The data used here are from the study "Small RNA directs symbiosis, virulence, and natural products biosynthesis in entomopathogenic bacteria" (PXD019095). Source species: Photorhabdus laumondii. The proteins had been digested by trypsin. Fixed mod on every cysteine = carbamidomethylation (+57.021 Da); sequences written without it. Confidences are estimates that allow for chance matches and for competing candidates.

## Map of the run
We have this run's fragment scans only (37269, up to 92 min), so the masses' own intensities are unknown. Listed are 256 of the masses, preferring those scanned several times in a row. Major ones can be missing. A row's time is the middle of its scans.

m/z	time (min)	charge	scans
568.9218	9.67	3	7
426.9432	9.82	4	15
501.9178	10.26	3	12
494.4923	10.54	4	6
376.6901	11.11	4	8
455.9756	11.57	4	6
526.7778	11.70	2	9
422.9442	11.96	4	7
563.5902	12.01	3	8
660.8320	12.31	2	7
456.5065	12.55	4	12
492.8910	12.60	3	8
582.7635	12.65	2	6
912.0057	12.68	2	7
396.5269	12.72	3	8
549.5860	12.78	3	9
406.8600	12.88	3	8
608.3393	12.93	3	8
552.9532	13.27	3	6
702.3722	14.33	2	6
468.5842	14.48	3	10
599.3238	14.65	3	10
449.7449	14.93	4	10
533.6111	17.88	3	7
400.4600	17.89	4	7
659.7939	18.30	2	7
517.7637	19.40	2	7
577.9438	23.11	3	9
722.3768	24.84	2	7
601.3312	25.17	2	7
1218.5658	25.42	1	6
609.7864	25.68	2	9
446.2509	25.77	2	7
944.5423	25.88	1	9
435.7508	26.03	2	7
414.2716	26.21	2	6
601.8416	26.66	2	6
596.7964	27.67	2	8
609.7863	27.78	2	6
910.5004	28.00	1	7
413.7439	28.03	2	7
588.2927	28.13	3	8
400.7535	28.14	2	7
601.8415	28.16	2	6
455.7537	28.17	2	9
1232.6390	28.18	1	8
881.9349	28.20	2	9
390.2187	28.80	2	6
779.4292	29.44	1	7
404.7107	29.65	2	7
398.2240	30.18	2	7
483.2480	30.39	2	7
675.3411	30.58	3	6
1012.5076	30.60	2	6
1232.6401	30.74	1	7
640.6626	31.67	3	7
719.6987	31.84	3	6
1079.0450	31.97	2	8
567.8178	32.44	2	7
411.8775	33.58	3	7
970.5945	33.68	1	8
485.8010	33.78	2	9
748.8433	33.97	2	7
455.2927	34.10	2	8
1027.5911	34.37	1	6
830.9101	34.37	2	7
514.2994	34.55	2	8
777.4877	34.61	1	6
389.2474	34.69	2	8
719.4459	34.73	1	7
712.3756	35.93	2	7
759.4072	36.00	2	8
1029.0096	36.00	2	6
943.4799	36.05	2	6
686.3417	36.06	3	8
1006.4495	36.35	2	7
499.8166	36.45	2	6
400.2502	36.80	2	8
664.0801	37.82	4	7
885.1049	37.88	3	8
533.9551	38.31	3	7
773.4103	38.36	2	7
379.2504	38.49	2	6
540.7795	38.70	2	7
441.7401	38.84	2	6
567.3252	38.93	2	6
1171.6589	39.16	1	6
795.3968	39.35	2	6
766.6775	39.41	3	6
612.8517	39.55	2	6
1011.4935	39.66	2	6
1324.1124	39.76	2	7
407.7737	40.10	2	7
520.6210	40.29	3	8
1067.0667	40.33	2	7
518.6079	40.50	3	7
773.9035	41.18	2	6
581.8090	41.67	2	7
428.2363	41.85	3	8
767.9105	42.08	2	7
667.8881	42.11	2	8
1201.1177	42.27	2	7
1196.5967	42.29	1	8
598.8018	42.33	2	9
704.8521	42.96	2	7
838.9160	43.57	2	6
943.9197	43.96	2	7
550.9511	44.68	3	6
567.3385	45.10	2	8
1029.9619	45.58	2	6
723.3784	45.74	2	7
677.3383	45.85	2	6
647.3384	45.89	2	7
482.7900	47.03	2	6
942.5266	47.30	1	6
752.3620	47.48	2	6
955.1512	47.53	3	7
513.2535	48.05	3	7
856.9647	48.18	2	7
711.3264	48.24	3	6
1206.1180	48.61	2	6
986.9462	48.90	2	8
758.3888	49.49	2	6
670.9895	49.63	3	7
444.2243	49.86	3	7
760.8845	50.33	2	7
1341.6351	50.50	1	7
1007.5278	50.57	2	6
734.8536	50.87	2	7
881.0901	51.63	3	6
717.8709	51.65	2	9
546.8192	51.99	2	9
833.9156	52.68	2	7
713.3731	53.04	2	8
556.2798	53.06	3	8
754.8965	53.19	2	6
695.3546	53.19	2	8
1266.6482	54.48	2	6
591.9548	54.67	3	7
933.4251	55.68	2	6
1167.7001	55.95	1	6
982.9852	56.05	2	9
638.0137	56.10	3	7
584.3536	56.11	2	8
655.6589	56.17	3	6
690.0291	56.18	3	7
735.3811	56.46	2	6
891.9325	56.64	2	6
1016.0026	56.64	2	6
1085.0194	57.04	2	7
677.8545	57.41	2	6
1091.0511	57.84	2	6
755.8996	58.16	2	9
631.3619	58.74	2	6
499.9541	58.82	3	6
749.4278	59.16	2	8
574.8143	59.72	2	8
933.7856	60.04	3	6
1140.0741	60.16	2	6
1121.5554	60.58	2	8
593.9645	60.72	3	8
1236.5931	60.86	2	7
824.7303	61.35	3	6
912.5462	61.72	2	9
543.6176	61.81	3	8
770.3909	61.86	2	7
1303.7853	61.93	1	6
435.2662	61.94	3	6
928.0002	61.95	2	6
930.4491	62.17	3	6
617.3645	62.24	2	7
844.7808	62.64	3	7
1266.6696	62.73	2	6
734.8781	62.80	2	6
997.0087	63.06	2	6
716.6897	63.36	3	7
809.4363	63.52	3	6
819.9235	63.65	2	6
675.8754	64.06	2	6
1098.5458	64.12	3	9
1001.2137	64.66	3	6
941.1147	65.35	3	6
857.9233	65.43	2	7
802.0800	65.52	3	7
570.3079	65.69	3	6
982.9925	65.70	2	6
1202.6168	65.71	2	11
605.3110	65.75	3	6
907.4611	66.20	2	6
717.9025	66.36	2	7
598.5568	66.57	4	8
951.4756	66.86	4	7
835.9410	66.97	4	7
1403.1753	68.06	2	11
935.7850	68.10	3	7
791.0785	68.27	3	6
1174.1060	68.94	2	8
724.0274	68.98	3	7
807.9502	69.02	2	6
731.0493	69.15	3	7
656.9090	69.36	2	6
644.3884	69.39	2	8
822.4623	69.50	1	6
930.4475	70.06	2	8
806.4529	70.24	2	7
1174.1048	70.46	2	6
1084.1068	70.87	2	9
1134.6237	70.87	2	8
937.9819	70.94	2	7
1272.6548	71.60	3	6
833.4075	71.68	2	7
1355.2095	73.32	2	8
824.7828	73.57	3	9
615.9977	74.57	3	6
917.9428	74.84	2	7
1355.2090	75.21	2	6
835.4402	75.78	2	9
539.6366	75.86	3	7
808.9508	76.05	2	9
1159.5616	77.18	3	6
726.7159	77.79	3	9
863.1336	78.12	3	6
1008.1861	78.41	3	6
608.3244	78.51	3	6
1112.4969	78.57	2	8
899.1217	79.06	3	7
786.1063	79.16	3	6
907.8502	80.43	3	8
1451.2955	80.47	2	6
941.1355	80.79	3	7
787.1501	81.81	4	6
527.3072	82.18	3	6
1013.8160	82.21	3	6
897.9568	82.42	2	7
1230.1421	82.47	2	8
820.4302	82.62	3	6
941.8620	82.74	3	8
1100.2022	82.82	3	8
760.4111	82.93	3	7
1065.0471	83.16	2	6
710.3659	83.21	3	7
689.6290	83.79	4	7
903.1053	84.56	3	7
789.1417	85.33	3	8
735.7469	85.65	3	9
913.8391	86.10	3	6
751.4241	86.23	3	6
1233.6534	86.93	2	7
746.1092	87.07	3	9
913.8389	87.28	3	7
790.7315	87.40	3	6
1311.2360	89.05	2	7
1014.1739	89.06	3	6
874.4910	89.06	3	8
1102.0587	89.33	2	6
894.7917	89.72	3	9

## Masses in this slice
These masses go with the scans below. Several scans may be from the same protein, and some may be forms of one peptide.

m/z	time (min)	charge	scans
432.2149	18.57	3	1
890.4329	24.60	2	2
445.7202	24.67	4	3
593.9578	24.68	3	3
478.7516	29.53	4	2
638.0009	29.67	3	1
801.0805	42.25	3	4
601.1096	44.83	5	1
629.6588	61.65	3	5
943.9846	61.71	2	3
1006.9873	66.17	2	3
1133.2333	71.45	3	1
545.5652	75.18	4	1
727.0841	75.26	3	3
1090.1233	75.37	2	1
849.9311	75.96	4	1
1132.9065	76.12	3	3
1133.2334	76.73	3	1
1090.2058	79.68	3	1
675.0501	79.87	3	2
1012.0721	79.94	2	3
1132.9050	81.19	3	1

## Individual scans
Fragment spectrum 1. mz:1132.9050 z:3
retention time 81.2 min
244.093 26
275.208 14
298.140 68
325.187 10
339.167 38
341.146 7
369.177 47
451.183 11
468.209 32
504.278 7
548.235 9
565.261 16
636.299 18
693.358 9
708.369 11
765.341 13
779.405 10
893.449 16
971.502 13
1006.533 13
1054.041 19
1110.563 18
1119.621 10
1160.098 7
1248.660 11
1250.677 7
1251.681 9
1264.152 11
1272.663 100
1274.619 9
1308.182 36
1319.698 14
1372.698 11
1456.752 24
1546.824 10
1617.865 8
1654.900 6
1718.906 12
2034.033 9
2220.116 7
Proposed peptide: QLNEPAEAPQVSVDEATANLAELLNAGFGGDKK (99%)
From: DNA-directed RNA polymerase subunit beta' (rpoC, Q7N9A3)
Identified fragments: 275.208 y2 +KK, 504.278 y5 +GGD, 708.369 y7 +GF, 779.405 y8 +A, 893.449 y9 +N, 1006.533 y10 +L, 1119.621 y11 +L, 1248.660 y12 +E, 1319.698 y13 +A, 1546.824 y15 +NL, 1617.865 y16 +A, 1718.906 y17 +T, 2034.033 y20 +DEA, 2220.116 y22 +SV, 1110.563 y22²⁺, 1160.098 y23²⁺ +V, 1272.663 y25²⁺ +PQ, 1308.182 y26²⁺ +A, 1372.698 y27²⁺ +E, 1264.152 y25-NH3²⁺, 339.167 b3-NH3, 468.209 b4-NH3, 565.261 b5-NH3, 636.299 b6-NH3, 765.341 b7-NH3, 244.093 NE internal, 298.140 EPA internal, 325.187 PQV internal, 341.146 NEP internal, 369.177 PAEA internal

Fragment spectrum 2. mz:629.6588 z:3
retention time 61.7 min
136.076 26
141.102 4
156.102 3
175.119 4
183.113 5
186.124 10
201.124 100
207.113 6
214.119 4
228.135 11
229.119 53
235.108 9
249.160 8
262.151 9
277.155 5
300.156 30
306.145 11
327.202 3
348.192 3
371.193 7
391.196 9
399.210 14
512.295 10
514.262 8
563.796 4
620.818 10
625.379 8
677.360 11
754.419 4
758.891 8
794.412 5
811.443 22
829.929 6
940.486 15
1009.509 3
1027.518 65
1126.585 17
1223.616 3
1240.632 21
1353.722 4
Proposed peptide: DLAAYLNVSEGELLHSR (99%)
From: Hemin-degrading factor (GPY51_01925, A0A6L9JJ53)
Identified fragments: 175.119 y1 +R, 262.151 y2 +S, 399.210 y3 +H, 512.295 y4 +L, 625.379 y5 +L, 754.419 y6 +E, 811.443 y7 +G, 940.486 y8 +E, 1027.518 y9 +S, 514.262 y9²⁺, 1126.585 y10 +V, 563.796 y10²⁺, 1240.632 y11 +N, 620.818 y11²⁺, 1353.722 y12 +L, 677.360 y12²⁺, 758.891 y13²⁺ +Y, 794.412 y14²⁺ +A, 829.929 y15²⁺ +A, 229.119 b2 +DL, 300.156 b3 +A, 371.193 b4 +A, 1009.509 y9-H2O, 201.124 a2, 186.124 NV-CO internal, 207.113 AY-CO internal, 214.119 NV internal, 228.135 LN internal, 235.108 AY internal, 249.160 YL-CO internal, 277.155 YL internal, 306.145 AAY internal, 327.202 LNV internal, 348.192 AYL internal, 391.196 YLN internal, 136.076 immonium Y

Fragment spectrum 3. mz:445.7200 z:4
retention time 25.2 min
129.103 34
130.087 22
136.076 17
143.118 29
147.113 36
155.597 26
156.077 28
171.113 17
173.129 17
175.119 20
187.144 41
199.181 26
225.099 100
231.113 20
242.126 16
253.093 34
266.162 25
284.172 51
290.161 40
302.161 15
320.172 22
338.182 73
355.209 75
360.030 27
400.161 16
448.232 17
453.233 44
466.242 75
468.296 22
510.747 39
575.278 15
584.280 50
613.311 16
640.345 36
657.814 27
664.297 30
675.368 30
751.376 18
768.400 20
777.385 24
Proposed peptide: HSIQFFDHQGDALHK (99%)
From: Hemin-degrading factor (GPY51_01925, A0A6L9JJ53)
Identified fragments: 147.113 y1 +K, 284.172 y2 +H, 468.296 y4 +AL, 640.345 y6 +GD, 768.400 y7 +Q, 453.233 y8²⁺ +H, 510.747 y9²⁺ +D, 584.280 y10²⁺ +F, 657.814 y11²⁺ +F, 225.099 b2 +HS, 338.182 b3 +I, 466.242 b4 +Q, 613.311 b5 +F, 129.103 y1-H2O, 130.087 y1-NH3, 266.162 y2-H2O, 751.376 y7-NH3, 575.278 y10-H2O²⁺, 320.172 b3-H2O, 448.232 b4-H2O, 253.093 DH internal, 400.161 FDH internal

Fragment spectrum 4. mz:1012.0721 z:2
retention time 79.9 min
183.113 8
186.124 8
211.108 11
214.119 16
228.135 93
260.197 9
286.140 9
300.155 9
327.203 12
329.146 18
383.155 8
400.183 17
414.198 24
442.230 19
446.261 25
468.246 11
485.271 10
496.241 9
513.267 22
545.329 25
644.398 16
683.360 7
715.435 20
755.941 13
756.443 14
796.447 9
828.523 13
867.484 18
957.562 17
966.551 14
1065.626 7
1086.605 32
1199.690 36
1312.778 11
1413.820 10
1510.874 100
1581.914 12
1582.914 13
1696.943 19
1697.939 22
Proposed peptide: LNVDAPTLLEELAVVGEIK (99%)
From: Hemin-degrading factor (GPY51_01925, A0A6L9JJ53)
Identified fragments: 260.197 y2 +IK, 446.261 y4 +GE, 545.329 y5 +V, 644.398 y6 +V, 715.435 y7 +A, 828.523 y8 +L, 957.562 y9 +E, 1086.605 y10 +E, 1199.690 y11 +L, 1312.778 y12 +L, 1413.820 y13 +T, 1510.874 y14 +P, 755.941 y14²⁺, 1581.914 y15 +A, 1696.943 y16 +D, 228.135 b2 +LN, 327.203 b3 +V, 442.230 b4 +D, 513.267 b5 +A, 211.108 b2-NH3, 496.241 b5-NH3, 485.271 a5, 186.124 NV-CO internal, 214.119 NV internal, 286.140 VDA internal, 300.155 GEI internal, 329.146 NVD internal, 400.183 NVDA internal, 683.360 PTLLEE internal, 756.443 y14²⁺ 13C, 1582.914 y15 13C, 1697.939 y16 13C

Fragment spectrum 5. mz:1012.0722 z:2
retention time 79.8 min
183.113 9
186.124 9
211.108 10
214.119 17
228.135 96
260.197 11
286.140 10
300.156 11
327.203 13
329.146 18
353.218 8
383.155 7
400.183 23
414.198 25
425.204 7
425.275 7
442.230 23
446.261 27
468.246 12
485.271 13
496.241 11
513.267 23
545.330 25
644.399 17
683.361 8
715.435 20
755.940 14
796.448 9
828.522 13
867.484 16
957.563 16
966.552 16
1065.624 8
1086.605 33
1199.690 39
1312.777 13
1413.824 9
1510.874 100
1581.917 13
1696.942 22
Same precursor as scan 4 and at about the same time. Recurring here: that scan's y10, y11, y12, y13, y14, y14²⁺, y15 and y16.
Proposed peptide: LNVDAPTLLEELAVVGEIK (99%)
From: Hemin-degrading factor (GPY51_01925, A0A6L9JJ53)
Identified fragments: 260.197 y2 +IK, 446.261 y4 +GE, 545.330 y5 +V, 644.399 y6 +V, 715.435 y7 +A, 828.522 y8 +L, 957.563 y9 +E, 1086.605 y10 +E, 1199.690 y11 +L, 1312.777 y12 +L, 1413.824 y13 +T, 1510.874 y14 +P, 755.940 y14²⁺, 1581.917 y15 +A, 1696.942 y16 +D, 228.135 b2 +LN, 327.203 b3 +V, 442.230 b4 +D, 513.267 b5 +A, 211.108 b2-NH3, 425.204 b4-NH3, 496.241 b5-NH3, 485.271 a5, 186.124 NV-CO internal, 214.119 NV internal, 286.140 VDA internal, 300.156 GEI internal, 329.146 NVD internal, 400.183 NVDA internal, 425.275 PTLL internal, 683.361 PTLLEE internal

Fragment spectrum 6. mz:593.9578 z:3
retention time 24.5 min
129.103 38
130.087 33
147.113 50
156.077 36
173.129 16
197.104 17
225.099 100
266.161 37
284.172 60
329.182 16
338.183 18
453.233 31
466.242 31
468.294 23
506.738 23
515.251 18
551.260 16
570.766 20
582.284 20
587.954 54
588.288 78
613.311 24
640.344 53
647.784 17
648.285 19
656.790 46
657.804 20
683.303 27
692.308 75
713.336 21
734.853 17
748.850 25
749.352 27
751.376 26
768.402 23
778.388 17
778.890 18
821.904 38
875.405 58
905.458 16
Same neutral mass as scan 3, in a different charge state. Recurring here: scan 3's b4, b5, y1, y2, y4, y6, y7 and y8²⁺.
Proposed peptide: HSIQFFDHQGDALHK (99%)
From: Hemin-degrading factor (GPY51_01925, A0A6L9JJ53)
Identified fragments: 147.113 y1 +K, 284.172 y2 +H, 468.294 y4 +AL, 640.344 y6 +GD, 768.402 y7 +Q, 905.458 y8 +H, 453.233 y8²⁺, 778.388 y13²⁺, 821.904 y14²⁺ +S, 225.099 b2 +HS, 338.183 b3 +I, 466.242 b4 +Q, 613.311 b5 +F, 875.405 b7 +FD, 506.738 b8²⁺ +H, 570.766 b9²⁺ +Q, 656.790 b11²⁺ +GD, 692.308 b12²⁺ +A, 748.850 b13²⁺ +L, 129.103 y1-H2O, 130.087 y1-NH3, 266.161 y2-H2O, 751.376 y7-NH3, 713.336 y12-NH3²⁺, 647.784 b11-H2O²⁺, 683.303 b12-H2O²⁺, 197.104 a2, 587.954 parent-H2O³⁺, 588.288 parent-NH3³⁺, 329.182 SIQ internal, 648.285 b11-H2O²⁺ 13C, 749.352 b13²⁺ 13C, 778.890 y13²⁺ 13C

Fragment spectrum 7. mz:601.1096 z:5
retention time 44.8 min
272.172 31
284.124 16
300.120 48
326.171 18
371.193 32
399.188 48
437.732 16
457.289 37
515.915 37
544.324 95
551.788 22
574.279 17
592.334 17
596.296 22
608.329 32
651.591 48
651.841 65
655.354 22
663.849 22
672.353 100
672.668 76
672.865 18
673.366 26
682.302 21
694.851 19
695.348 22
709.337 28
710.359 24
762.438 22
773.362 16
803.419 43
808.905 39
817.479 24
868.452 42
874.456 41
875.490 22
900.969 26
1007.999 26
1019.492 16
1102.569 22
Proposed peptide: no reliable match

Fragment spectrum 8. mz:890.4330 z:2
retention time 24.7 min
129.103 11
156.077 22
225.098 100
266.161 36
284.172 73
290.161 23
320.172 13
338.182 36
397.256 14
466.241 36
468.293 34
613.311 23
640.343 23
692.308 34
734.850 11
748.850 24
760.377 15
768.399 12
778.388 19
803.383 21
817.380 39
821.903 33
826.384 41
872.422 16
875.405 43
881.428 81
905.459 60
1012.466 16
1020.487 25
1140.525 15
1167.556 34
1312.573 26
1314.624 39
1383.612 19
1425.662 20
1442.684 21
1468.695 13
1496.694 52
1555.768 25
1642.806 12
The same neutral mass as scan 6, at another charge and at about the same time. The peaks in common include that scan's b13²⁺, y2, y4, y6, y7, y8, y13²⁺ and y14²⁺.
Proposed peptide: HSIQFFDHQGDALHK (99%)
From: Hemin-degrading factor (GPY51_01925, A0A6L9JJ53)
Identified fragments: 284.172 y2 +HK, 397.256 y3 +L, 468.293 y4 +A, 640.343 y6 +GD, 768.399 y7 +Q, 905.459 y8 +H, 1020.487 y9 +D, 1167.556 y10 +F, 1314.624 y11 +F, 1442.684 y12 +Q, 1555.768 y13 +I, 778.388 y13²⁺, 1642.806 y14 +S, 821.903 y14²⁺, 225.098 b2 +HS, 338.182 b3 +I, 466.241 b4 +Q, 613.311 b5 +F, 760.377 b6 +F, 875.405 b7 +D, 1012.466 b8 +H, 1140.525 b9 +Q, 1312.573 b11 +GD, 1383.612 b12 +A, 692.308 b12²⁺, 1496.694 b13 +L, 748.850 b13²⁺, 817.380 b14²⁺ +H, 129.103 y1-H2O, 266.161 y2-H2O, 1425.662 y12-NH3, 320.172 b3-H2O, 1468.695 a13, 881.428 parent-H2O²⁺

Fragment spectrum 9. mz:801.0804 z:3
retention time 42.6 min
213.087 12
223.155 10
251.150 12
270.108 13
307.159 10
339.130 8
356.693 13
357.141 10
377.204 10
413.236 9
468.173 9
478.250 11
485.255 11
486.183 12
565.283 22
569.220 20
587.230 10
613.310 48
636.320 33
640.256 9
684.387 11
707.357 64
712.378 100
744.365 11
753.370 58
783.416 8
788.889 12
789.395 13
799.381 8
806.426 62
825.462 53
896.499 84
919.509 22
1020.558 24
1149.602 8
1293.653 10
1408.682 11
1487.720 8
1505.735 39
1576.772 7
Proposed peptide: unassigned

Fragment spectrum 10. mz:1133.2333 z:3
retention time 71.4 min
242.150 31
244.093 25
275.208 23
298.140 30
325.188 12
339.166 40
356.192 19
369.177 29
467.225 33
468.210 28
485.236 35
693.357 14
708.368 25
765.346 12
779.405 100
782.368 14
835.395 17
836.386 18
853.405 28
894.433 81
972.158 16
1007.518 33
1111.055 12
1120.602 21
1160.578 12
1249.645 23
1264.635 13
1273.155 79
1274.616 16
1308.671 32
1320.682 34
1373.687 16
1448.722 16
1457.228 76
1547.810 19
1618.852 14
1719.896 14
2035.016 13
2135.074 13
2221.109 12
Relative to scan 1, the neutral mass is about 0.98 Da heavier. The peaks in common include that scan's y2, y7 and y8. Moved by the same mass: that scan's y9 to 894.433, y10 to 1007.518, y11 to 1120.602, y12 to 1249.645, y13 to 1320.682.
Proposed peptide: QLNEPAEAPQVSVDEATANLAELLN[Deamidated]AGFGGDKK (99%)
From: DNA-directed RNA polymerase subunit beta' (rpoC, Q7N9A3)
Identified fragments: 275.208 y2 +KK, 708.368 y7, 779.405 y8 +A, 894.433 y9 +N[Deamidated], 1007.518 y10 +L, 1120.602 y11 +L, 1249.645 y12 +E, 1320.682 y13 +A, 1547.810 y15 +NL, 1618.852 y16 +A, 1719.896 y17 +T, 2035.016 y20 +DEA, 2221.109 y22 +SV, 1111.055 y22²⁺, 1160.578 y23²⁺ +V, 1273.155 y25²⁺ +PQ, 1308.671 y26²⁺ +A, 1457.228 y29²⁺ +PAE, 242.150 b2 +QL, 356.192 b3 +N, 485.236 b4 +E, 782.368 b7 +PAE, 853.405 b8 +A, 1448.722 y29-NH3²⁺, 339.166 b3-NH3, 467.225 b4-H2O, 468.210 b4-NH3, 765.346 b7-NH3, 835.395 b8-H2O, 836.386 b8-NH3, 244.093 NE internal, 298.140 EPA internal, 325.188 PQV internal, 369.177 PAEA internal

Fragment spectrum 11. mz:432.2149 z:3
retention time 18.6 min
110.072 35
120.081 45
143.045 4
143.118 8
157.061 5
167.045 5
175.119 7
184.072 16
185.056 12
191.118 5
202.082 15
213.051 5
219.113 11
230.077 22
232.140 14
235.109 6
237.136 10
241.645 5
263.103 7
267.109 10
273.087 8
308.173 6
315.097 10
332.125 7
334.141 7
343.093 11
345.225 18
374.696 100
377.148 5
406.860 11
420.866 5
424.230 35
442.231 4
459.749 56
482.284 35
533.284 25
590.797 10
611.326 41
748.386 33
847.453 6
Proposed peptide: NDFAVHEHIGR (99%)
From: Hemin-degrading factor (GPY51_01925, A0A6L9JJ53)
Identified fragments: 175.119 y1 +R, 232.140 y2 +G, 345.225 y3 +I, 482.284 y4 +H, 241.645 y4²⁺, 611.326 y5 +E, 748.386 y6 +H, 374.696 y6²⁺, 847.453 y7 +V, 424.230 y7²⁺, 459.749 y8²⁺ +A, 533.284 y9²⁺ +F, 590.797 y10²⁺ +D, 230.077 b2 +ND, 377.148 b3 +F, 213.051 b2-NH3, 202.082 a2, 191.118 FA-CO internal, 219.113 FA internal, 235.109 DF-CO internal, 237.136 VH internal, 263.103 DF internal, 267.109 HE internal, 308.173 AVH internal, 334.141 DFA internal, 110.072 immonium H, 120.081 immonium F

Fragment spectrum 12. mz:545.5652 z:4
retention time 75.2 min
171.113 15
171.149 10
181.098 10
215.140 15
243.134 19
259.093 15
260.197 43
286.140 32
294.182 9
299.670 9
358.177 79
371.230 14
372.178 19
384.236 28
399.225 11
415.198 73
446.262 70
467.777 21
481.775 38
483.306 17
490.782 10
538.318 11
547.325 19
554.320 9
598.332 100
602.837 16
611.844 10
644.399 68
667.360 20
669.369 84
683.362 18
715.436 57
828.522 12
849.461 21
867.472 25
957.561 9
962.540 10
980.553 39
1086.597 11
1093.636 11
Against scan 5, this peptide measures about 156.10 Da heavier. Recurring here: that scan's y2, y4, y6, y7, y8, y9 and y10. Shifted by that mass: that scan's b2 to 384.236 (b3 here), b3 to 483.306 (b4 here), b4 to 598.332 (b5 here), b5 to 669.369 (b6 here).
Proposed peptide: RLNVDAPTLLEELAVVGEIK (99%)
From: Hemin-degrading factor (GPY51_01925, A0A6L9JJ53)
Identified fragments: 260.197 y2 +IK, 446.262 y4 +GE, 644.399 y6 +VV, 715.436 y7 +A, 828.522 y8 +L, 957.561 y9 +E, 1086.597 y10 +E, 384.236 b3 +RLN, 483.306 b4 +V, 598.332 b5 +D, 299.670 b5²⁺, 669.369 b6 +A, 867.472 b8 +PT, 980.553 b9 +L, 490.782 b9²⁺, 1093.636 b10 +L, 547.325 b10²⁺, 611.844 b11²⁺ +E, 371.230 y3-H2O, 849.461 b8-H2O, 962.540 b9-H2O, 481.775 b9-H2O²⁺, 538.318 b10-H2O²⁺, 602.837 b11-H2O²⁺, 667.360 b12-H2O²⁺, 171.113 AV internal, 215.140 TL internal, 243.134 LE internal, 259.093 EE internal, 286.140 VDA internal, 372.178 LEE internal, 399.225 VGEI internal, 554.320 PTLLE internal, 683.362 PTLLEE internal

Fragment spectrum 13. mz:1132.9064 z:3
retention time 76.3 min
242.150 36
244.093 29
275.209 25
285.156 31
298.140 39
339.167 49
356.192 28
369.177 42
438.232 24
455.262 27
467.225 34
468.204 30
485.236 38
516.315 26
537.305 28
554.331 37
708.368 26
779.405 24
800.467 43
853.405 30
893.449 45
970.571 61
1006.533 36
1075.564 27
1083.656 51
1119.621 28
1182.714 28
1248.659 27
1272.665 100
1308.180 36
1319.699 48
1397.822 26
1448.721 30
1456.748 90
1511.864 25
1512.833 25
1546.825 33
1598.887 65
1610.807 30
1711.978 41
Same precursor as scan 1, but 5 min earlier. Recurring here: scan 1's y9, y10, y11, y12, y13, y15, y25²⁺ and y26²⁺.
Proposed peptide: QLNEPAEAPQVSVDEATANLAELLNAGFGGDKK (90%)
From: DNA-directed RNA polymerase subunit beta' (rpoC, Q7N9A3)
Identified fragments: 275.209 y2 +KK, 708.368 y7, 779.405 y8 +A, 893.449 y9 +N, 1006.533 y10 +L, 1119.621 y11 +L, 1248.659 y12 +E, 1319.699 y13 +A, 1546.825 y15 +NL, 1272.665 y25²⁺, 1308.180 y26²⁺ +A, 1456.748 y29²⁺ +PAE, 242.150 b2 +QL, 356.192 b3 +N, 485.236 b4 +E, 853.405 b8, 339.167 b3-NH3, 467.225 b4-H2O, 244.093 NE internal, 298.140 EPA internal, 369.177 PAEA internal

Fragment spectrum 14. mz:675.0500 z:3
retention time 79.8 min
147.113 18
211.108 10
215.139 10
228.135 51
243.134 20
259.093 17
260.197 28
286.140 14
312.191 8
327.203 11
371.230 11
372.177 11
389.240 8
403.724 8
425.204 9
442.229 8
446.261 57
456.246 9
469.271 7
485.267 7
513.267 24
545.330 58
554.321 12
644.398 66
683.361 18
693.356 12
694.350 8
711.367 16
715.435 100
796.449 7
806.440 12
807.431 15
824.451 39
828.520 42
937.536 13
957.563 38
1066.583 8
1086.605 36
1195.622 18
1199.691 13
Same neutral mass as scan 4, in a different charge state and at about the same time. The peaks in common include scan 4's y4, y5, y6, y7, y8, y9, y10 and y11.
Proposed peptide: LNVDAPTLLEELAVVGEIK (99%)
From: Hemin-degrading factor (GPY51_01925, A0A6L9JJ53)
Identified fragments: 147.113 y1 +K, 260.197 y2 +I, 389.240 y3 +E, 446.261 y4 +G, 545.330 y5 +V, 644.398 y6 +V, 715.435 y7 +A, 828.520 y8 +L, 957.563 y9 +E, 1086.605 y10 +E, 1199.691 y11 +L, 228.135 b2 +LN, 327.203 b3 +V, 442.229 b4 +D, 513.267 b5 +A, 711.367 b7 +PT, 824.451 b8 +L, 937.536 b9 +L, 1066.583 b10 +E, 1195.622 b11 +E, 371.230 y3-H2O, 211.108 b2-NH3, 425.204 b4-NH3, 693.356 b7-H2O, 806.440 b8-H2O, 807.431 b8-NH3, 485.267 a5, 796.449 a8, 215.139 TL internal, 243.134 LE internal, 259.093 EE internal, 286.140 VDA internal, 312.191 PTL internal, 372.177 LEE internal, 554.321 PTLLE internal, 683.361 PTLLEE internal, 694.350 b7-H2O 13C

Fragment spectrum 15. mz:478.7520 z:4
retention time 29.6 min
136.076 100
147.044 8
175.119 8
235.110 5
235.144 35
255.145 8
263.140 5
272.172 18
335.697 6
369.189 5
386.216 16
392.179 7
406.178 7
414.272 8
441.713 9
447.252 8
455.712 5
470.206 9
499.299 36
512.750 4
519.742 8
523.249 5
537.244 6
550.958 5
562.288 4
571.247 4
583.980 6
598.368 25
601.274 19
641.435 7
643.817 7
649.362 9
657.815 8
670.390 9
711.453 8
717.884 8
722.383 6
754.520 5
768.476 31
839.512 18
Proposed peptide: YVNTHFSSHAGLVLNPR (99%)
From: Hemin-degrading factor (GPY51_01925, A0A6L9JJ53)
Identified fragments: 175.119 y1 +R, 272.172 y2 +P, 386.216 y3 +N, 499.299 y4 +L, 598.368 y5 +V, 711.453 y6 +L, 768.476 y7 +G, 839.512 y8 +A, 649.362 y12²⁺, 717.884 y13²⁺ +H, 263.140 b2 +YV, 537.244 b9²⁺, 601.274 b11²⁺ +AG, 657.815 b12²⁺ +L, 255.145 y2-NH3, 369.189 y3-NH3, 235.144 a2, 235.110 FS internal, 136.076 immonium Y

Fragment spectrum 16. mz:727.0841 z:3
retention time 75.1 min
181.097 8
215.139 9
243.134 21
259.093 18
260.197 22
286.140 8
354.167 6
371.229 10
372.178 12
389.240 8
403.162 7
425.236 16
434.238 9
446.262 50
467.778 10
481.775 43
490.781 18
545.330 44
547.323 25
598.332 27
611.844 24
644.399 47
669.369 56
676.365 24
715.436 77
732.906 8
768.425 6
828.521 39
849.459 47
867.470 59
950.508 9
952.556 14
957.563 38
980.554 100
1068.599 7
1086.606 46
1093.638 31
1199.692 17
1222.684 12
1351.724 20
Same neutral mass as scan 12, in a different charge state and at about the same time. The peaks in common include scan 12's b11²⁺, y2, y4, y6, y7, y8, y9 and y10.
Proposed peptide: RLNVDAPTLLEELAVVGEIK (99%)
From: Hemin-degrading factor (GPY51_01925, A0A6L9JJ53)
Identified fragments: 260.197 y2 +IK, 389.240 y3 +E, 446.262 y4 +G, 545.330 y5 +V, 644.399 y6 +V, 715.436 y7 +A, 828.521 y8 +L, 957.563 y9 +E, 1086.606 y10 +E, 1199.692 y11 +L, 598.332 b5, 669.369 b6 +A, 867.470 b8 +PT, 434.238 b8²⁺, 980.554 b9 +L, 490.781 b9²⁺, 1093.638 b10 +L, 547.323 b10²⁺, 1222.684 b11 +E, 611.844 b11²⁺, 1351.724 b12 +E, 676.365 b12²⁺, 732.906 b13²⁺ +L, 768.425 b14²⁺ +A, 371.229 y3-H2O, 1068.599 y10-H2O, 849.459 b8-H2O, 425.236 b8-H2O²⁺, 481.775 b9-H2O²⁺, 952.556 a9, 215.139 TL internal, 243.134 LE internal, 259.093 EE internal, 286.140 VDA internal, 354.167 LEE-H2O internal, 372.178 LEE internal

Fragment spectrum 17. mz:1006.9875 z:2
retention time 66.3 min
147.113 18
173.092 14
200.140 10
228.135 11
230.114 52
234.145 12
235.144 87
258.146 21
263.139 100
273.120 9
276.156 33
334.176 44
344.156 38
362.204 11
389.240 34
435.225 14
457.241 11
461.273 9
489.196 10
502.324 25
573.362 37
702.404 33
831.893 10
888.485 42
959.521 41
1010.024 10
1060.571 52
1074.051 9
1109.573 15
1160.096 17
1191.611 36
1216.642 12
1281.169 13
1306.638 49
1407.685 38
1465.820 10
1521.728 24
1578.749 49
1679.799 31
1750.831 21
Proposed peptide: VYATGNTDMTAWEALIEK (99%)
From: Hemin-degrading factor (GPY51_01925, A0A6L9JJ53)
Identified fragments: 147.113 y1 +K, 276.156 y2 +E, 389.240 y3 +I, 502.324 y4 +L, 573.362 y5 +A, 702.404 y6 +E, 888.485 y7 +W, 959.521 y8 +A, 1060.571 y9 +T, 1191.611 y10 +M, 1306.638 y11 +D, 1407.685 y12 +T, 1521.728 y13 +N, 1578.749 y14 +G, 1679.799 y15 +T, 1750.831 y16 +A, 263.139 b2 +VY, 334.176 b3 +A, 435.225 b4 +T, 258.146 y2-H2O, 831.893 y15-NH3²⁺, 235.144 a2, 173.092 AT internal, 273.120 TGN internal
Probably mixed in: TQNIELTAQYQFDFGLRPSLAYVQSK, charge 3, m/z 1006.52; its peaks: 230.114 b2, 234.145 y2, 344.156 b3, 362.204 y3, 457.241 b4, 461.273 y4, 1465.820 y13

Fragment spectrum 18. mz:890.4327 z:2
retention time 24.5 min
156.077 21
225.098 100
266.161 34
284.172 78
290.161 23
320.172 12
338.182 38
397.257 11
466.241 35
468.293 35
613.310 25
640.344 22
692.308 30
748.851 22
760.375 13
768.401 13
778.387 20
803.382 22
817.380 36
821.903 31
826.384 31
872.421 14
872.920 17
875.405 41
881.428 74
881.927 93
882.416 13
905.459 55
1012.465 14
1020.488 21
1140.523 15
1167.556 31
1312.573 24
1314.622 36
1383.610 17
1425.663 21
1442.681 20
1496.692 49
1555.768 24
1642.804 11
The same neutral mass as scan 3, at another charge. Recurring here: scan 3's b2, b3, b4, b5, y2, y4, y6 and y7.
Proposed peptide: HSIQFFDHQGDALHK (99%)
From: Hemin-degrading factor (GPY51_01925, A0A6L9JJ53)
Identified fragments: 284.172 y2 +HK, 397.257 y3 +L, 468.293 y4 +A, 640.344 y6 +GD, 768.401 y7 +Q, 905.459 y8 +H, 1020.488 y9 +D, 1167.556 y10 +F, 1314.622 y11 +F, 1442.681 y12 +Q, 1555.768 y13 +I, 778.387 y13²⁺, 1642.804 y14 +S, 821.903 y14²⁺, 225.098 b2 +HS, 338.182 b3 +I, 466.241 b4 +Q, 613.310 b5 +F, 760.375 b6 +F, 875.405 b7 +D, 1012.465 b8 +H, 1140.523 b9 +Q, 1312.573 b11 +GD, 1383.610 b12 +A, 692.308 b12²⁺, 1496.692 b13 +L, 748.851 b13²⁺, 817.380 b14²⁺ +H, 266.161 y2-H2O, 1425.663 y12-NH3, 320.172 b3-H2O, 881.428 parent-H2O²⁺, 881.927 parent-NH3²⁺, 882.416 parent-NH3²⁺ 13C

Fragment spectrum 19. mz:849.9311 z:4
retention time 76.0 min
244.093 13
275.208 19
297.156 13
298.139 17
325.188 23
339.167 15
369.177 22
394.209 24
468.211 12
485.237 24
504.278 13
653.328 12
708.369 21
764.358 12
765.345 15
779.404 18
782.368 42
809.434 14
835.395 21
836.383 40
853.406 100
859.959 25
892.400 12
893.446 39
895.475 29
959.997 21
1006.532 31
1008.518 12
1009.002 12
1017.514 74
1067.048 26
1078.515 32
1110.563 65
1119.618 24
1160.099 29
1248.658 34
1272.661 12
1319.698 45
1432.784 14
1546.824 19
The same neutral mass as scan 13, at another charge and at about the same time. The peaks in common include that scan's y8, y9, y10, y11, y12, y13, y15 and y25²⁺.
Proposed peptide: QLNEPAEAPQVSVDEATANLAELLNAGFGGDKK (99%)
From: DNA-directed RNA polymerase subunit beta' (rpoC, Q7N9A3)
Identified fragments: 275.208 y2 +KK, 504.278 y5 +GGD, 708.369 y7 +GF, 779.404 y8 +A, 893.446 y9 +N, 1006.532 y10 +L, 1119.618 y11 +L, 1248.658 y12 +E, 1319.698 y13 +A, 1432.784 y14 +L, 1546.824 y15 +N, 809.434 y16²⁺ +A, 859.959 y17²⁺ +T, 895.475 y18²⁺ +A, 959.997 y19²⁺ +E, 1017.514 y20²⁺ +D, 1067.048 y21²⁺ +V, 1110.563 y22²⁺ +S, 1160.099 y23²⁺ +V, 1272.661 y25²⁺ +PQ, 485.237 b4, 653.328 b6 +PA, 782.368 b7 +E, 853.406 b8 +A, 1078.515 b10 +PQ, 1009.002 y20-NH3²⁺, 339.167 b3-NH3, 468.211 b4-NH3, 764.358 b7-H2O, 765.345 b7-NH3, 835.395 b8-H2O, 836.383 b8-NH3, 244.093 NE internal, 297.156 APQ internal, 298.139 EPA internal, 325.188 PQV internal, 369.177 PAEA internal

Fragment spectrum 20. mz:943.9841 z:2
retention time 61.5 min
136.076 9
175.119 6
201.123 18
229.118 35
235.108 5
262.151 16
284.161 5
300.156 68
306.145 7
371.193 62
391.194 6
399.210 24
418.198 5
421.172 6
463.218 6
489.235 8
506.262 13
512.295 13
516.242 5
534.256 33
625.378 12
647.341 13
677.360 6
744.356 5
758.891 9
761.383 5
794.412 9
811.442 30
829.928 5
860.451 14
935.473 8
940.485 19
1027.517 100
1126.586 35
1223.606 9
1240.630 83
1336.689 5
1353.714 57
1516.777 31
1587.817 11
Same neutral mass as scan 2, in a different charge state and at about the same time. Shared peaks include scan 2's y9, y10, y11, y12, y12²⁺, y13²⁺, y14²⁺ and y15²⁺.
Proposed peptide: DLAAYLNVSEGELLHSR (99%)
From: Hemin-degrading factor (GPY51_01925, A0A6L9JJ53)
Identified fragments: 175.119 y1 +R, 262.151 y2 +S, 399.210 y3 +H, 512.295 y4 +L, 625.378 y5 +L, 811.442 y7 +GE, 940.485 y8 +E, 1027.517 y9 +S, 1126.586 y10 +V, 1240.630 y11 +N, 1353.714 y12 +L, 677.360 y12²⁺, 1516.777 y13 +Y, 758.891 y13²⁺, 1587.817 y14 +A, 794.412 y14²⁺, 829.928 y15²⁺ +A, 229.118 b2 +DL, 300.156 b3 +A, 371.193 b4 +A, 534.256 b5 +Y, 647.341 b6 +L, 761.383 b7 +N, 860.451 b8 +V, 1223.606 y11-NH3, 1336.689 y12-NH3, 516.242 b5-H2O, 744.356 b7-NH3, 201.123 a2, 506.262 a5, 935.473 parent-NH3²⁺, 235.108 AY internal, 306.145 AAY internal, 391.194 YLN internal, 136.076 immonium Y

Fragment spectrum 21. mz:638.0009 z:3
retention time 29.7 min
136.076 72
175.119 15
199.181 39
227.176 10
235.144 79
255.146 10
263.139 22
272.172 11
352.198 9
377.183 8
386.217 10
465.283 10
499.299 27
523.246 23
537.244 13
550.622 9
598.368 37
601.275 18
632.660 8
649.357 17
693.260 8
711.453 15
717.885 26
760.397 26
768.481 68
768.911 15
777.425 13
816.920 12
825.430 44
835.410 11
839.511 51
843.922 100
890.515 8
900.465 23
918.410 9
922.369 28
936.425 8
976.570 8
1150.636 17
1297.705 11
The same neutral mass as scan 15, in a different charge state and at about the same time. The peaks in common include that scan's y3, y4, y5, y6, y7, y8, y12²⁺ and y13²⁺.
Proposed peptide: YVNTHFSSHAGLVLNPR (99%)
From: Hemin-degrading factor (GPY51_01925, A0A6L9JJ53)
Identified fragments: 175.119 y1 +R, 272.172 y2 +P, 386.217 y3 +N, 499.299 y4 +L, 598.368 y5 +V, 711.453 y6 +L, 768.481 y7 +G, 839.511 y8 +A, 976.570 y9 +H, 1150.636 y11 +SS, 1297.705 y12 +F, 649.357 y12²⁺, 717.885 y13²⁺ +H, 825.430 y15²⁺ +NT, 550.622 y15³⁺, 263.139 b2 +YV, 377.183 b3 +N, 936.425 b8, 537.244 b9²⁺ +H, 601.275 b11²⁺ +AG, 255.146 y2-NH3, 816.920 y15-NH3²⁺, 918.410 b8-H2O, 235.144 a2, 136.076 immonium Y

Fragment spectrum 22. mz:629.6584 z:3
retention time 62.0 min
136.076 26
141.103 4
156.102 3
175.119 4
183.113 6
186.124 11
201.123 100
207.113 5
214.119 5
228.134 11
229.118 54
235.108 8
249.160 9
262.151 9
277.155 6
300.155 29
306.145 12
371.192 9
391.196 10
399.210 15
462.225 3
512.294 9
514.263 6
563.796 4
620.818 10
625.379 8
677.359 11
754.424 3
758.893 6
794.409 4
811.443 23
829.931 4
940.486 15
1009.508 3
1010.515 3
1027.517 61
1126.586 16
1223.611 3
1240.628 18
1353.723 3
Same neutral mass as scan 20, at another charge and at about the same time. Recurring here: that scan's y9, y10, y11, y12, y12²⁺, y13²⁺, y14²⁺ and y15²⁺.
Proposed peptide: DLAAYLNVSEGELLHSR (99%)
From: Hemin-degrading factor (GPY51_01925, A0A6L9JJ53)
Identified fragments: 175.119 y1 +R, 262.151 y2 +S, 399.210 y3 +H, 512.294 y4 +L, 625.379 y5 +L, 754.424 y6 +E, 811.443 y7 +G, 940.486 y8 +E, 1027.517 y9 +S, 514.263 y9²⁺, 1126.586 y10 +V, 563.796 y10²⁺, 1240.628 y11 +N, 620.818 y11²⁺, 1353.723 y12 +L, 677.359 y12²⁺, 758.893 y13²⁺ +Y, 794.409 y14²⁺ +A, 829.931 y15²⁺ +A, 229.118 b2 +DL, 300.155 b3 +A, 371.192 b4 +A, 1009.508 y9-H2O, 1223.611 y11-NH3, 201.123 a2, 186.124 NV-CO internal, 207.113 AY-CO internal, 214.119 NV internal, 228.134 LN internal, 235.108 AY internal, 249.160 YL-CO internal, 277.155 YL internal, 306.145 AAY internal, 391.196 YLN internal, 136.076 immonium Y, 1010.515 y9-H2O 13C

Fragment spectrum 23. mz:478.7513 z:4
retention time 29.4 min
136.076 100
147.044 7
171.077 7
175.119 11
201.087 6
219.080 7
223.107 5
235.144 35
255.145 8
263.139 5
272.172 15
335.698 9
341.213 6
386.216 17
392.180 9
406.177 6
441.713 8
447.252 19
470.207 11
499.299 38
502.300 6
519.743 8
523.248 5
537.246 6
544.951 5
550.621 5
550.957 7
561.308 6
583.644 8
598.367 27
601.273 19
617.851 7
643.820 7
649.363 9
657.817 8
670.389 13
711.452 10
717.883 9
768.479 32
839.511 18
Same precursor as scan 15 and at about the same time. The peaks in common include that scan's y3, y4, y5, y6, y7, y8, y12²⁺ and y13²⁺.
Proposed peptide: YVNTHFSSHAGLVLNPR (99%)
From: Hemin-degrading factor (GPY51_01925, A0A6L9JJ53)
Identified fragments: 175.119 y1 +R, 272.172 y2 +P, 386.216 y3 +N, 499.299 y4 +L, 598.367 y5 +V, 711.452 y6 +L, 768.479 y7 +G, 839.511 y8 +A, 649.363 y12²⁺, 717.883 y13²⁺ +H, 550.621 y15³⁺ +NT, 583.644 y16³⁺ +V, 263.139 b2 +YV, 537.246 b9²⁺, 601.273 b11²⁺ +AG, 657.817 b12²⁺ +L, 255.145 y2-NH3, 235.144 a2, 136.076 immonium Y, 550.957 y15³⁺ 13C

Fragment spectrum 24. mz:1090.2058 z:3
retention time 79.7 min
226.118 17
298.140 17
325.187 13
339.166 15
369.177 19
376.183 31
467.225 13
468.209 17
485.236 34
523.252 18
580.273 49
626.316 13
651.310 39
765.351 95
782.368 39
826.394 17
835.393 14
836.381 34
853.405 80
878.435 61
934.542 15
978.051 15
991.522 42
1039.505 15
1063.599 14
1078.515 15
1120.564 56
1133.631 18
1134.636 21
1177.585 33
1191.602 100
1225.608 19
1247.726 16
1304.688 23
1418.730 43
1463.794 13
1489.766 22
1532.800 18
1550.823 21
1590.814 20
Against scan 1, the neutral mass is about 128.10 Da lighter. Shifted by that mass: that scan's y5 to 376.183 (y4 here), y7 to 580.273 (y6 here), y8 to 651.310 (y7 here), y9 to 765.351 (y8 here), y10 to 878.435 (y9 here).
Proposed peptide: QLNEPAEAPQVSVDEATANLAELLNAGFGGDK (99%)
From: DNA-directed RNA polymerase subunit beta' (rpoC, Q7N9A3)
Identified fragments: 376.183 y4, 523.252 y5 +F, 580.273 y6 +G, 651.310 y7 +A, 765.351 y8 +N, 878.435 y9 +L, 991.522 y10 +L, 1120.564 y11 +E, 1191.602 y12 +A, 1304.688 y13 +L, 1418.730 y14 +N, 1489.766 y15 +A, 1590.814 y16 +T, 485.236 b4, 782.368 b7 +PAE, 853.405 b8 +A, 1078.515 b10 +PQ, 1177.585 b11 +V, 339.166 b3-NH3, 467.225 b4-H2O, 468.209 b4-NH3, 835.393 b8-H2O, 836.381 b8-NH3, 226.118 PQ internal, 298.140 EPA internal, 325.187 PQV internal, 369.177 PAEA internal, 626.316 PQVSVD internal

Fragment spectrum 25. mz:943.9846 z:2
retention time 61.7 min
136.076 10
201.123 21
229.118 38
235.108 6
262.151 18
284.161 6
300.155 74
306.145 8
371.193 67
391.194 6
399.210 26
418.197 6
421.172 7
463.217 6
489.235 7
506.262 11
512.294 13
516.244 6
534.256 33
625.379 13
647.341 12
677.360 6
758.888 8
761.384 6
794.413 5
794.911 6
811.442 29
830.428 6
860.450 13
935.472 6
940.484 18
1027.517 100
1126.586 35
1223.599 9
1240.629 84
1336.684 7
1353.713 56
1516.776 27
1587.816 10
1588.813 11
Same neutral mass as scan 2, in a different charge state and at about the same time. The peaks in common include scan 2's y8, y9, y10, y11, y12, y12²⁺, y13²⁺ and y14²⁺.
Proposed peptide: DLAAYLNVSEGELLHSR (99%)
From: Hemin-degrading factor (GPY51_01925, A0A6L9JJ53)
Identified fragments: 262.151 y2 +SR, 399.210 y3 +H, 512.294 y4 +L, 625.379 y5 +L, 811.442 y7 +GE, 940.484 y8 +E, 1027.517 y9 +S, 1126.586 y10 +V, 1240.629 y11 +N, 1353.713 y12 +L, 677.360 y12²⁺, 1516.776 y13 +Y, 758.888 y13²⁺, 1587.816 y14 +A, 794.413 y14²⁺, 229.118 b2 +DL, 300.155 b3 +A, 371.193 b4 +A, 534.256 b5 +Y, 647.341 b6 +L, 761.384 b7 +N, 860.450 b8 +V, 1223.599 y11-NH3, 1336.684 y12-NH3, 516.244 b5-H2O, 201.123 a2, 506.262 a5, 935.472 parent-NH3²⁺, 235.108 AY internal, 306.145 AAY internal, 391.194 YLN internal, 136.076 immonium Y, 794.911 y14²⁺ 13C, 1588.813 y14 13C

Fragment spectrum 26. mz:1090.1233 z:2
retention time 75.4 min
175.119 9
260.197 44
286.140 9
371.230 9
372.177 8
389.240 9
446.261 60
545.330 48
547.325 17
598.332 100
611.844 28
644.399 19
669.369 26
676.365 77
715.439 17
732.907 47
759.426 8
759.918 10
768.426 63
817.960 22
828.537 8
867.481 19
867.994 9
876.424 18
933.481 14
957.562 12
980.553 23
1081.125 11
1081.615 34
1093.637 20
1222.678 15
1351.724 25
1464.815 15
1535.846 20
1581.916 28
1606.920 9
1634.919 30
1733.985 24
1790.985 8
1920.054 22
The same neutral mass as scan 12, at another charge and at about the same time. The peaks in common include scan 12's b10, b10²⁺, b11²⁺, y2, y4, y6, y7 and y9.
Proposed peptide: RLNVDAPTLLEELAVVGEIK (99%)
From: Hemin-degrading factor (GPY51_01925, A0A6L9JJ53)
Identified fragments: 260.197 y2 +IK, 389.240 y3 +E, 446.261 y4 +G, 545.330 y5 +V, 644.399 y6 +V, 715.439 y7 +A, 957.562 y9 +EL, 1581.916 y15, 598.332 b5, 669.369 b6 +A, 980.553 b9 +PTL, 1093.637 b10 +L, 547.325 b10²⁺, 1222.678 b11 +E, 611.844 b11²⁺, 1351.724 b12 +E, 676.365 b12²⁺, 1464.815 b13 +L, 732.907 b13²⁺, 1535.846 b14 +A, 768.426 b14²⁺, 1634.919 b15 +V, 817.960 b15²⁺, 1733.985 b16 +V, 1920.054 b18 +GE, 371.230 y3-H2O, 759.426 b14-H2O²⁺, 759.918 b14-NH3²⁺, 1606.920 a15, 1081.125 parent-H2O²⁺, 1081.615 parent-NH3²⁺, 286.140 VDA internal, 372.177 LEE internal

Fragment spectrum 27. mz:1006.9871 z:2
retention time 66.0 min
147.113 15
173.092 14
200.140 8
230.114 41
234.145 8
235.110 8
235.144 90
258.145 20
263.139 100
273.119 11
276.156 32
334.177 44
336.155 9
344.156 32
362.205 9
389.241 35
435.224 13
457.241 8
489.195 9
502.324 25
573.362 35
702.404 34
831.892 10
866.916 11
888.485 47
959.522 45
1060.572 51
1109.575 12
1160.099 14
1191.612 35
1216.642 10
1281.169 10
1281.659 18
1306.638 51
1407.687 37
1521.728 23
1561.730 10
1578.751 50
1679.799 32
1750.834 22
The same precursor as scan 17 and at about the same time. Shared peaks include scan 17's y9, y10, y11, y12, y13, y14, y15 and y16.
Proposed peptide: VYATGNTDMTAWEALIEK (99%)
From: Hemin-degrading factor (GPY51_01925, A0A6L9JJ53)
Identified fragments: 147.113 y1 +K, 276.156 y2 +E, 389.241 y3 +I, 502.324 y4 +L, 573.362 y5 +A, 702.404 y6 +E, 888.485 y7 +W, 959.522 y8 +A, 1060.572 y9 +T, 1191.612 y10 +M, 1306.638 y11 +D, 1407.687 y12 +T, 1521.728 y13 +N, 1578.751 y14 +G, 1679.799 y15 +T, 1750.834 y16 +A, 263.139 b2 +VY, 334.177 b3 +A, 435.224 b4 +T, 258.145 y2-H2O, 1561.730 y14-NH3, 831.892 y15-NH3²⁺, 866.916 y16-H2O²⁺, 235.144 a2, 173.092 AT internal, 230.114 ATG internal, 235.110 YA internal, 273.119 TGN internal, 336.155 YAT internal, 344.156 ATGN internal

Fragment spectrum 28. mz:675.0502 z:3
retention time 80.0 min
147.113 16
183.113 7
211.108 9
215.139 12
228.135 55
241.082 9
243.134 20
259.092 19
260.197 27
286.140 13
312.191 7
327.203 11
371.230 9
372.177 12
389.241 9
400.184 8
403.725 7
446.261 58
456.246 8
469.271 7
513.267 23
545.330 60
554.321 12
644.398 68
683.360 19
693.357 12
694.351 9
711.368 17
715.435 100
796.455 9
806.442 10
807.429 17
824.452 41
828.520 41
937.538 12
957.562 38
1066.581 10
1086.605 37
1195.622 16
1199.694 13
The same precursor as scan 14 and at about the same time. Recurring here: scan 14's y4, y5, y6, y7, y8, y9, y10 and y11.
Proposed peptide: LNVDAPTLLEELAVVGEIK (99%)
From: Hemin-degrading factor (GPY51_01925, A0A6L9JJ53)
Identified fragments: 147.113 y1 +K, 260.197 y2 +I, 389.241 y3 +E, 446.261 y4 +G, 545.330 y5 +V, 644.398 y6 +V, 715.435 y7 +A, 828.520 y8 +L, 957.562 y9 +E, 1086.605 y10 +E, 1199.694 y11 +L, 228.135 b2 +LN, 327.203 b3 +V, 513.267 b5 +DA, 711.368 b7 +PT, 824.452 b8 +L, 937.538 b9 +L, 1066.581 b10 +E, 1195.622 b11 +E, 371.230 y3-H2O, 211.108 b2-NH3, 693.357 b7-H2O, 806.442 b8-H2O, 807.429 b8-NH3, 796.455 a8, 215.139 TL internal, 241.082 EE-H2O internal, 243.134 LE internal, 259.092 EE internal, 286.140 VDA internal, 312.191 PTL internal, 372.177 LEE internal, 400.184 NVDA internal, 554.321 PTLLE internal, 683.360 PTLLEE internal, 694.351 b7-H2O 13C

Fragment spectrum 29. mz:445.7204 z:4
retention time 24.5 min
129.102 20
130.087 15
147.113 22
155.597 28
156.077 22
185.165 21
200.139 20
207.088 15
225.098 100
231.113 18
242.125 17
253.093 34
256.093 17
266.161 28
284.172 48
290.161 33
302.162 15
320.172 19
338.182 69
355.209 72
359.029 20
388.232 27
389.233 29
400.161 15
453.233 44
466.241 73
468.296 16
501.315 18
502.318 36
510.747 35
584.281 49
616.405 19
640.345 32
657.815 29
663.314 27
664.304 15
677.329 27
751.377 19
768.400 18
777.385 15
Same neutral mass as scan 6, in a different charge state and at about the same time. Recurring here: scan 6's b3, b4, y1, y2, y4, y6, y7 and y8²⁺.
Proposed peptide: HSIQFFDHQGDALHK (99%)
From: Hemin-degrading factor (GPY51_01925, A0A6L9JJ53)
Identified fragments: 147.113 y1 +K, 284.172 y2 +H, 468.296 y4 +AL, 640.345 y6 +GD, 768.400 y7 +Q, 453.233 y8²⁺ +H, 510.747 y9²⁺ +D, 584.281 y10²⁺ +F, 657.815 y11²⁺ +F, 225.098 b2 +HS, 338.182 b3 +I, 466.241 b4 +Q, 129.102 y1-H2O, 130.087 y1-NH3, 266.161 y2-H2O, 751.377 y7-NH3, 207.088 b2-H2O, 320.172 b3-H2O, 253.093 DH internal, 400.161 FDH internal

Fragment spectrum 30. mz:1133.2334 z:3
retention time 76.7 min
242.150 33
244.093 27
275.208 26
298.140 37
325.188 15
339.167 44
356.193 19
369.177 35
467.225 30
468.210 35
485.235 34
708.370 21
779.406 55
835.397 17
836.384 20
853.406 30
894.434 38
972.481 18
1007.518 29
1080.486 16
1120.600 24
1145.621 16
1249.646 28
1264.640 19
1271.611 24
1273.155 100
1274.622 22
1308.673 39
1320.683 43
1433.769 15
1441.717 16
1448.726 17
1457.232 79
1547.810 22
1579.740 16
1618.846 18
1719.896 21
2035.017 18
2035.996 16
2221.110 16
The same precursor as scan 10, but 5 min later. Recurring here: scan 10's y15, y16, y17, y20, y22, y25²⁺, y26²⁺ and y29²⁺.
Proposed peptide: QLNEPAEAPQVSVDEATANLAELLN[Deamidated]AGFGGDKK (99%)
From: DNA-directed RNA polymerase subunit beta' (rpoC, Q7N9A3)
Identified fragments: 275.208 y2 +KK, 708.370 y7, 779.406 y8 +A, 894.434 y9 +N[Deamidated], 1007.518 y10 +L, 1120.600 y11 +L, 1249.646 y12 +E, 1320.683 y13 +A, 1433.769 y14 +L, 1547.810 y15 +N, 1618.846 y16 +A, 1719.896 y17 +T, 2035.017 y20 +DEA, 2221.110 y22 +SV, 1273.155 y25²⁺ +PQV, 1308.673 y26²⁺ +A, 1457.232 y29²⁺ +PAE, 242.150 b2 +QL, 356.193 b3 +N, 485.235 b4 +E, 853.406 b8, 1448.726 y29-NH3²⁺, 339.167 b3-NH3, 467.225 b4-H2O, 468.210 b4-NH3, 835.397 b8-H2O, 836.384 b8-NH3, 244.093 NE internal, 298.140 EPA internal, 325.188 PQV internal, 369.177 PAEA internal, 2035.996 y20 13C

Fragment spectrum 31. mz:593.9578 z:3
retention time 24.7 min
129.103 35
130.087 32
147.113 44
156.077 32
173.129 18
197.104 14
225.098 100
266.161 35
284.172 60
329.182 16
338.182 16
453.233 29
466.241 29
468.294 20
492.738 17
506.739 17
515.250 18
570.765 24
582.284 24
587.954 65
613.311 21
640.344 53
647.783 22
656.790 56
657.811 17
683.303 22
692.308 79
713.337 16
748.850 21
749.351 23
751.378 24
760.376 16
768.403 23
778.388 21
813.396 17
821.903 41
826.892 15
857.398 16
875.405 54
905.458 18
Same precursor as scan 6 and at about the same time. The peaks in common include scan 6's y2, y4, y6, y7, y8, y8²⁺, y13²⁺ and y14²⁺.
Proposed peptide: HSIQFFDHQGDALHK (99%)
From: Hemin-degrading factor (GPY51_01925, A0A6L9JJ53)
Identified fragments: 147.113 y1 +K, 284.172 y2 +H, 468.294 y4 +AL, 640.344 y6 +GD, 768.403 y7 +Q, 905.458 y8 +H, 453.233 y8²⁺, 657.811 y11²⁺ +FFD, 778.388 y13²⁺ +IQ, 821.903 y14²⁺ +S, 225.098 b2 +HS, 338.182 b3 +I, 466.241 b4 +Q, 613.311 b5 +F, 760.376 b6 +F, 875.405 b7 +D, 506.739 b8²⁺ +H, 570.765 b9²⁺ +Q, 656.790 b11²⁺ +GD, 692.308 b12²⁺ +A, 748.850 b13²⁺ +L, 129.103 y1-H2O, 130.087 y1-NH3, 266.161 y2-H2O, 751.378 y7-NH3, 713.337 y12-NH3²⁺, 813.396 y14-NH3²⁺, 857.398 b7-H2O, 647.783 b11-H2O²⁺, 683.303 b12-H2O²⁺, 197.104 a2, 587.954 parent-H2O³⁺, 329.182 SIQ internal, 749.351 b13²⁺ 13C

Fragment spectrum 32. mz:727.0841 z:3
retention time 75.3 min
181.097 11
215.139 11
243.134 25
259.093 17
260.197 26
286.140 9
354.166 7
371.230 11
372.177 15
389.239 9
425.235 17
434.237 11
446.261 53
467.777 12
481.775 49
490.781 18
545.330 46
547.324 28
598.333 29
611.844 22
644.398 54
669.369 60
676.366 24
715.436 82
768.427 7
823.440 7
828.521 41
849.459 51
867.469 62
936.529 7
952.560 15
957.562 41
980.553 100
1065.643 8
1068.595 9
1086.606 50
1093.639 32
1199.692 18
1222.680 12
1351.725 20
Same precursor as scan 16 and at about the same time. The peaks in common include that scan's y4, y5, y6, y7, y8, y9, y10 and y11.
Proposed peptide: RLNVDAPTLLEELAVVGEIK (99%)
From: Hemin-degrading factor (GPY51_01925, A0A6L9JJ53)
Identified fragments: 260.197 y2 +IK, 389.239 y3 +E, 446.261 y4 +G, 545.330 y5 +V, 644.398 y6 +V, 715.436 y7 +A, 828.521 y8 +L, 957.562 y9 +E, 1086.606 y10 +E, 1199.692 y11 +L, 598.333 b5, 669.369 b6 +A, 867.469 b8 +PT, 434.237 b8²⁺, 980.553 b9 +L, 490.781 b9²⁺, 1093.639 b10 +L, 547.324 b10²⁺, 1222.680 b11 +E, 611.844 b11²⁺, 1351.725 b12 +E, 676.366 b12²⁺, 768.427 b14²⁺ +LA, 371.230 y3-H2O, 1068.595 y10-H2O, 849.459 b8-H2O, 425.235 b8-H2O²⁺, 481.775 b9-H2O²⁺, 952.560 a9, 1065.643 a10, 215.139 TL internal, 243.134 LE internal, 259.093 EE internal, 286.140 VDA internal, 354.166 LEE-H2O internal, 372.177 LEE internal

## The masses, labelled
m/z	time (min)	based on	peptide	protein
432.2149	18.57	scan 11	NDFAVHEHIGR	Hemin-degrading factor (A0A6L9JJ53)
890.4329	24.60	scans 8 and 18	HSIQFFDHQGDALHK	Hemin-degrading factor (A0A6L9JJ53)
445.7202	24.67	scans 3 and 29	HSIQFFDHQGDALHK	Hemin-degrading factor (A0A6L9JJ53)
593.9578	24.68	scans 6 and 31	HSIQFFDHQGDALHK	Hemin-degrading factor (A0A6L9JJ53)
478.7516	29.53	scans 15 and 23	YVNTHFSSHAGLVLNPR	Hemin-degrading factor (A0A6L9JJ53)
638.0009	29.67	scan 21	YVNTHFSSHAGLVLNPR	Hemin-degrading factor (A0A6L9JJ53)
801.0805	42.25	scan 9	unlabelled	-
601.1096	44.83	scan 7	unlabelled	-
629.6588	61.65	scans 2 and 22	DLAAYLNVSEGELLHSR	Hemin-degrading factor (A0A6L9JJ53)
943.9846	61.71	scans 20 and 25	DLAAYLNVSEGELLHSR	Hemin-degrading factor (A0A6L9JJ53)
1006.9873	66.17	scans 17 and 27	VYATGNTDMTAWEALIEK	Hemin-degrading factor (A0A6L9JJ53)
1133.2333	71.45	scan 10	QLNEPAEAPQVSVDEATANLAELLN[Deamidated]AGFGGDKK	rpoC
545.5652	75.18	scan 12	RLNVDAPTLLEELAVVGEIK	Hemin-degrading factor (A0A6L9JJ53)
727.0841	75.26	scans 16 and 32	RLNVDAPTLLEELAVVGEIK	Hemin-degrading factor (A0A6L9JJ53)
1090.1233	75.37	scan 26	RLNVDAPTLLEELAVVGEIK	Hemin-degrading factor (A0A6L9JJ53)
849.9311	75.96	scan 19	QLNEPAEAPQVSVDEATANLAELLNAGFGGDKK	rpoC
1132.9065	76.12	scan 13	QLNEPAEAPQVSVDEATANLAELLNAGFGGDKK	rpoC
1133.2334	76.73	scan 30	QLNEPAEAPQVSVDEATANLAELLN[Deamidated]AGFGGDKK	rpoC
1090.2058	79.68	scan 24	QLNEPAEAPQVSVDEATANLAELLNAGFGGDK	rpoC
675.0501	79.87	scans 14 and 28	LNVDAPTLLEELAVVGEIK	Hemin-degrading factor (A0A6L9JJ53)
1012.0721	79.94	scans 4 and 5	LNVDAPTLLEELAVVGEIK	Hemin-degrading factor (A0A6L9JJ53)
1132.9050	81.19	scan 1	QLNEPAEAPQVSVDEATANLAELLNAGFGGDKK	rpoC

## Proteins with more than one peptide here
- Scans 1, 10, 13, 19, 24 and 30: 2 peptides of DNA-directed RNA polymerase subunit beta' (rpoC, Q7N9A3). These scans cover residues 1374-1406 of its 1406 residues.
- Scans 2, 3, 4, 5, 6, 8, 11, 12, 14, 15, 16, 17, 18, 20, 21, 22, 23, 25, 26, 27, 28, 29, 31 and 32: 7 peptides of Hemin-degrading factor (GPY51_01925, A0A6L9JJ53). These scans cover residues 23-39, 46-65, 70-97 and 124-156 of its 357 residues.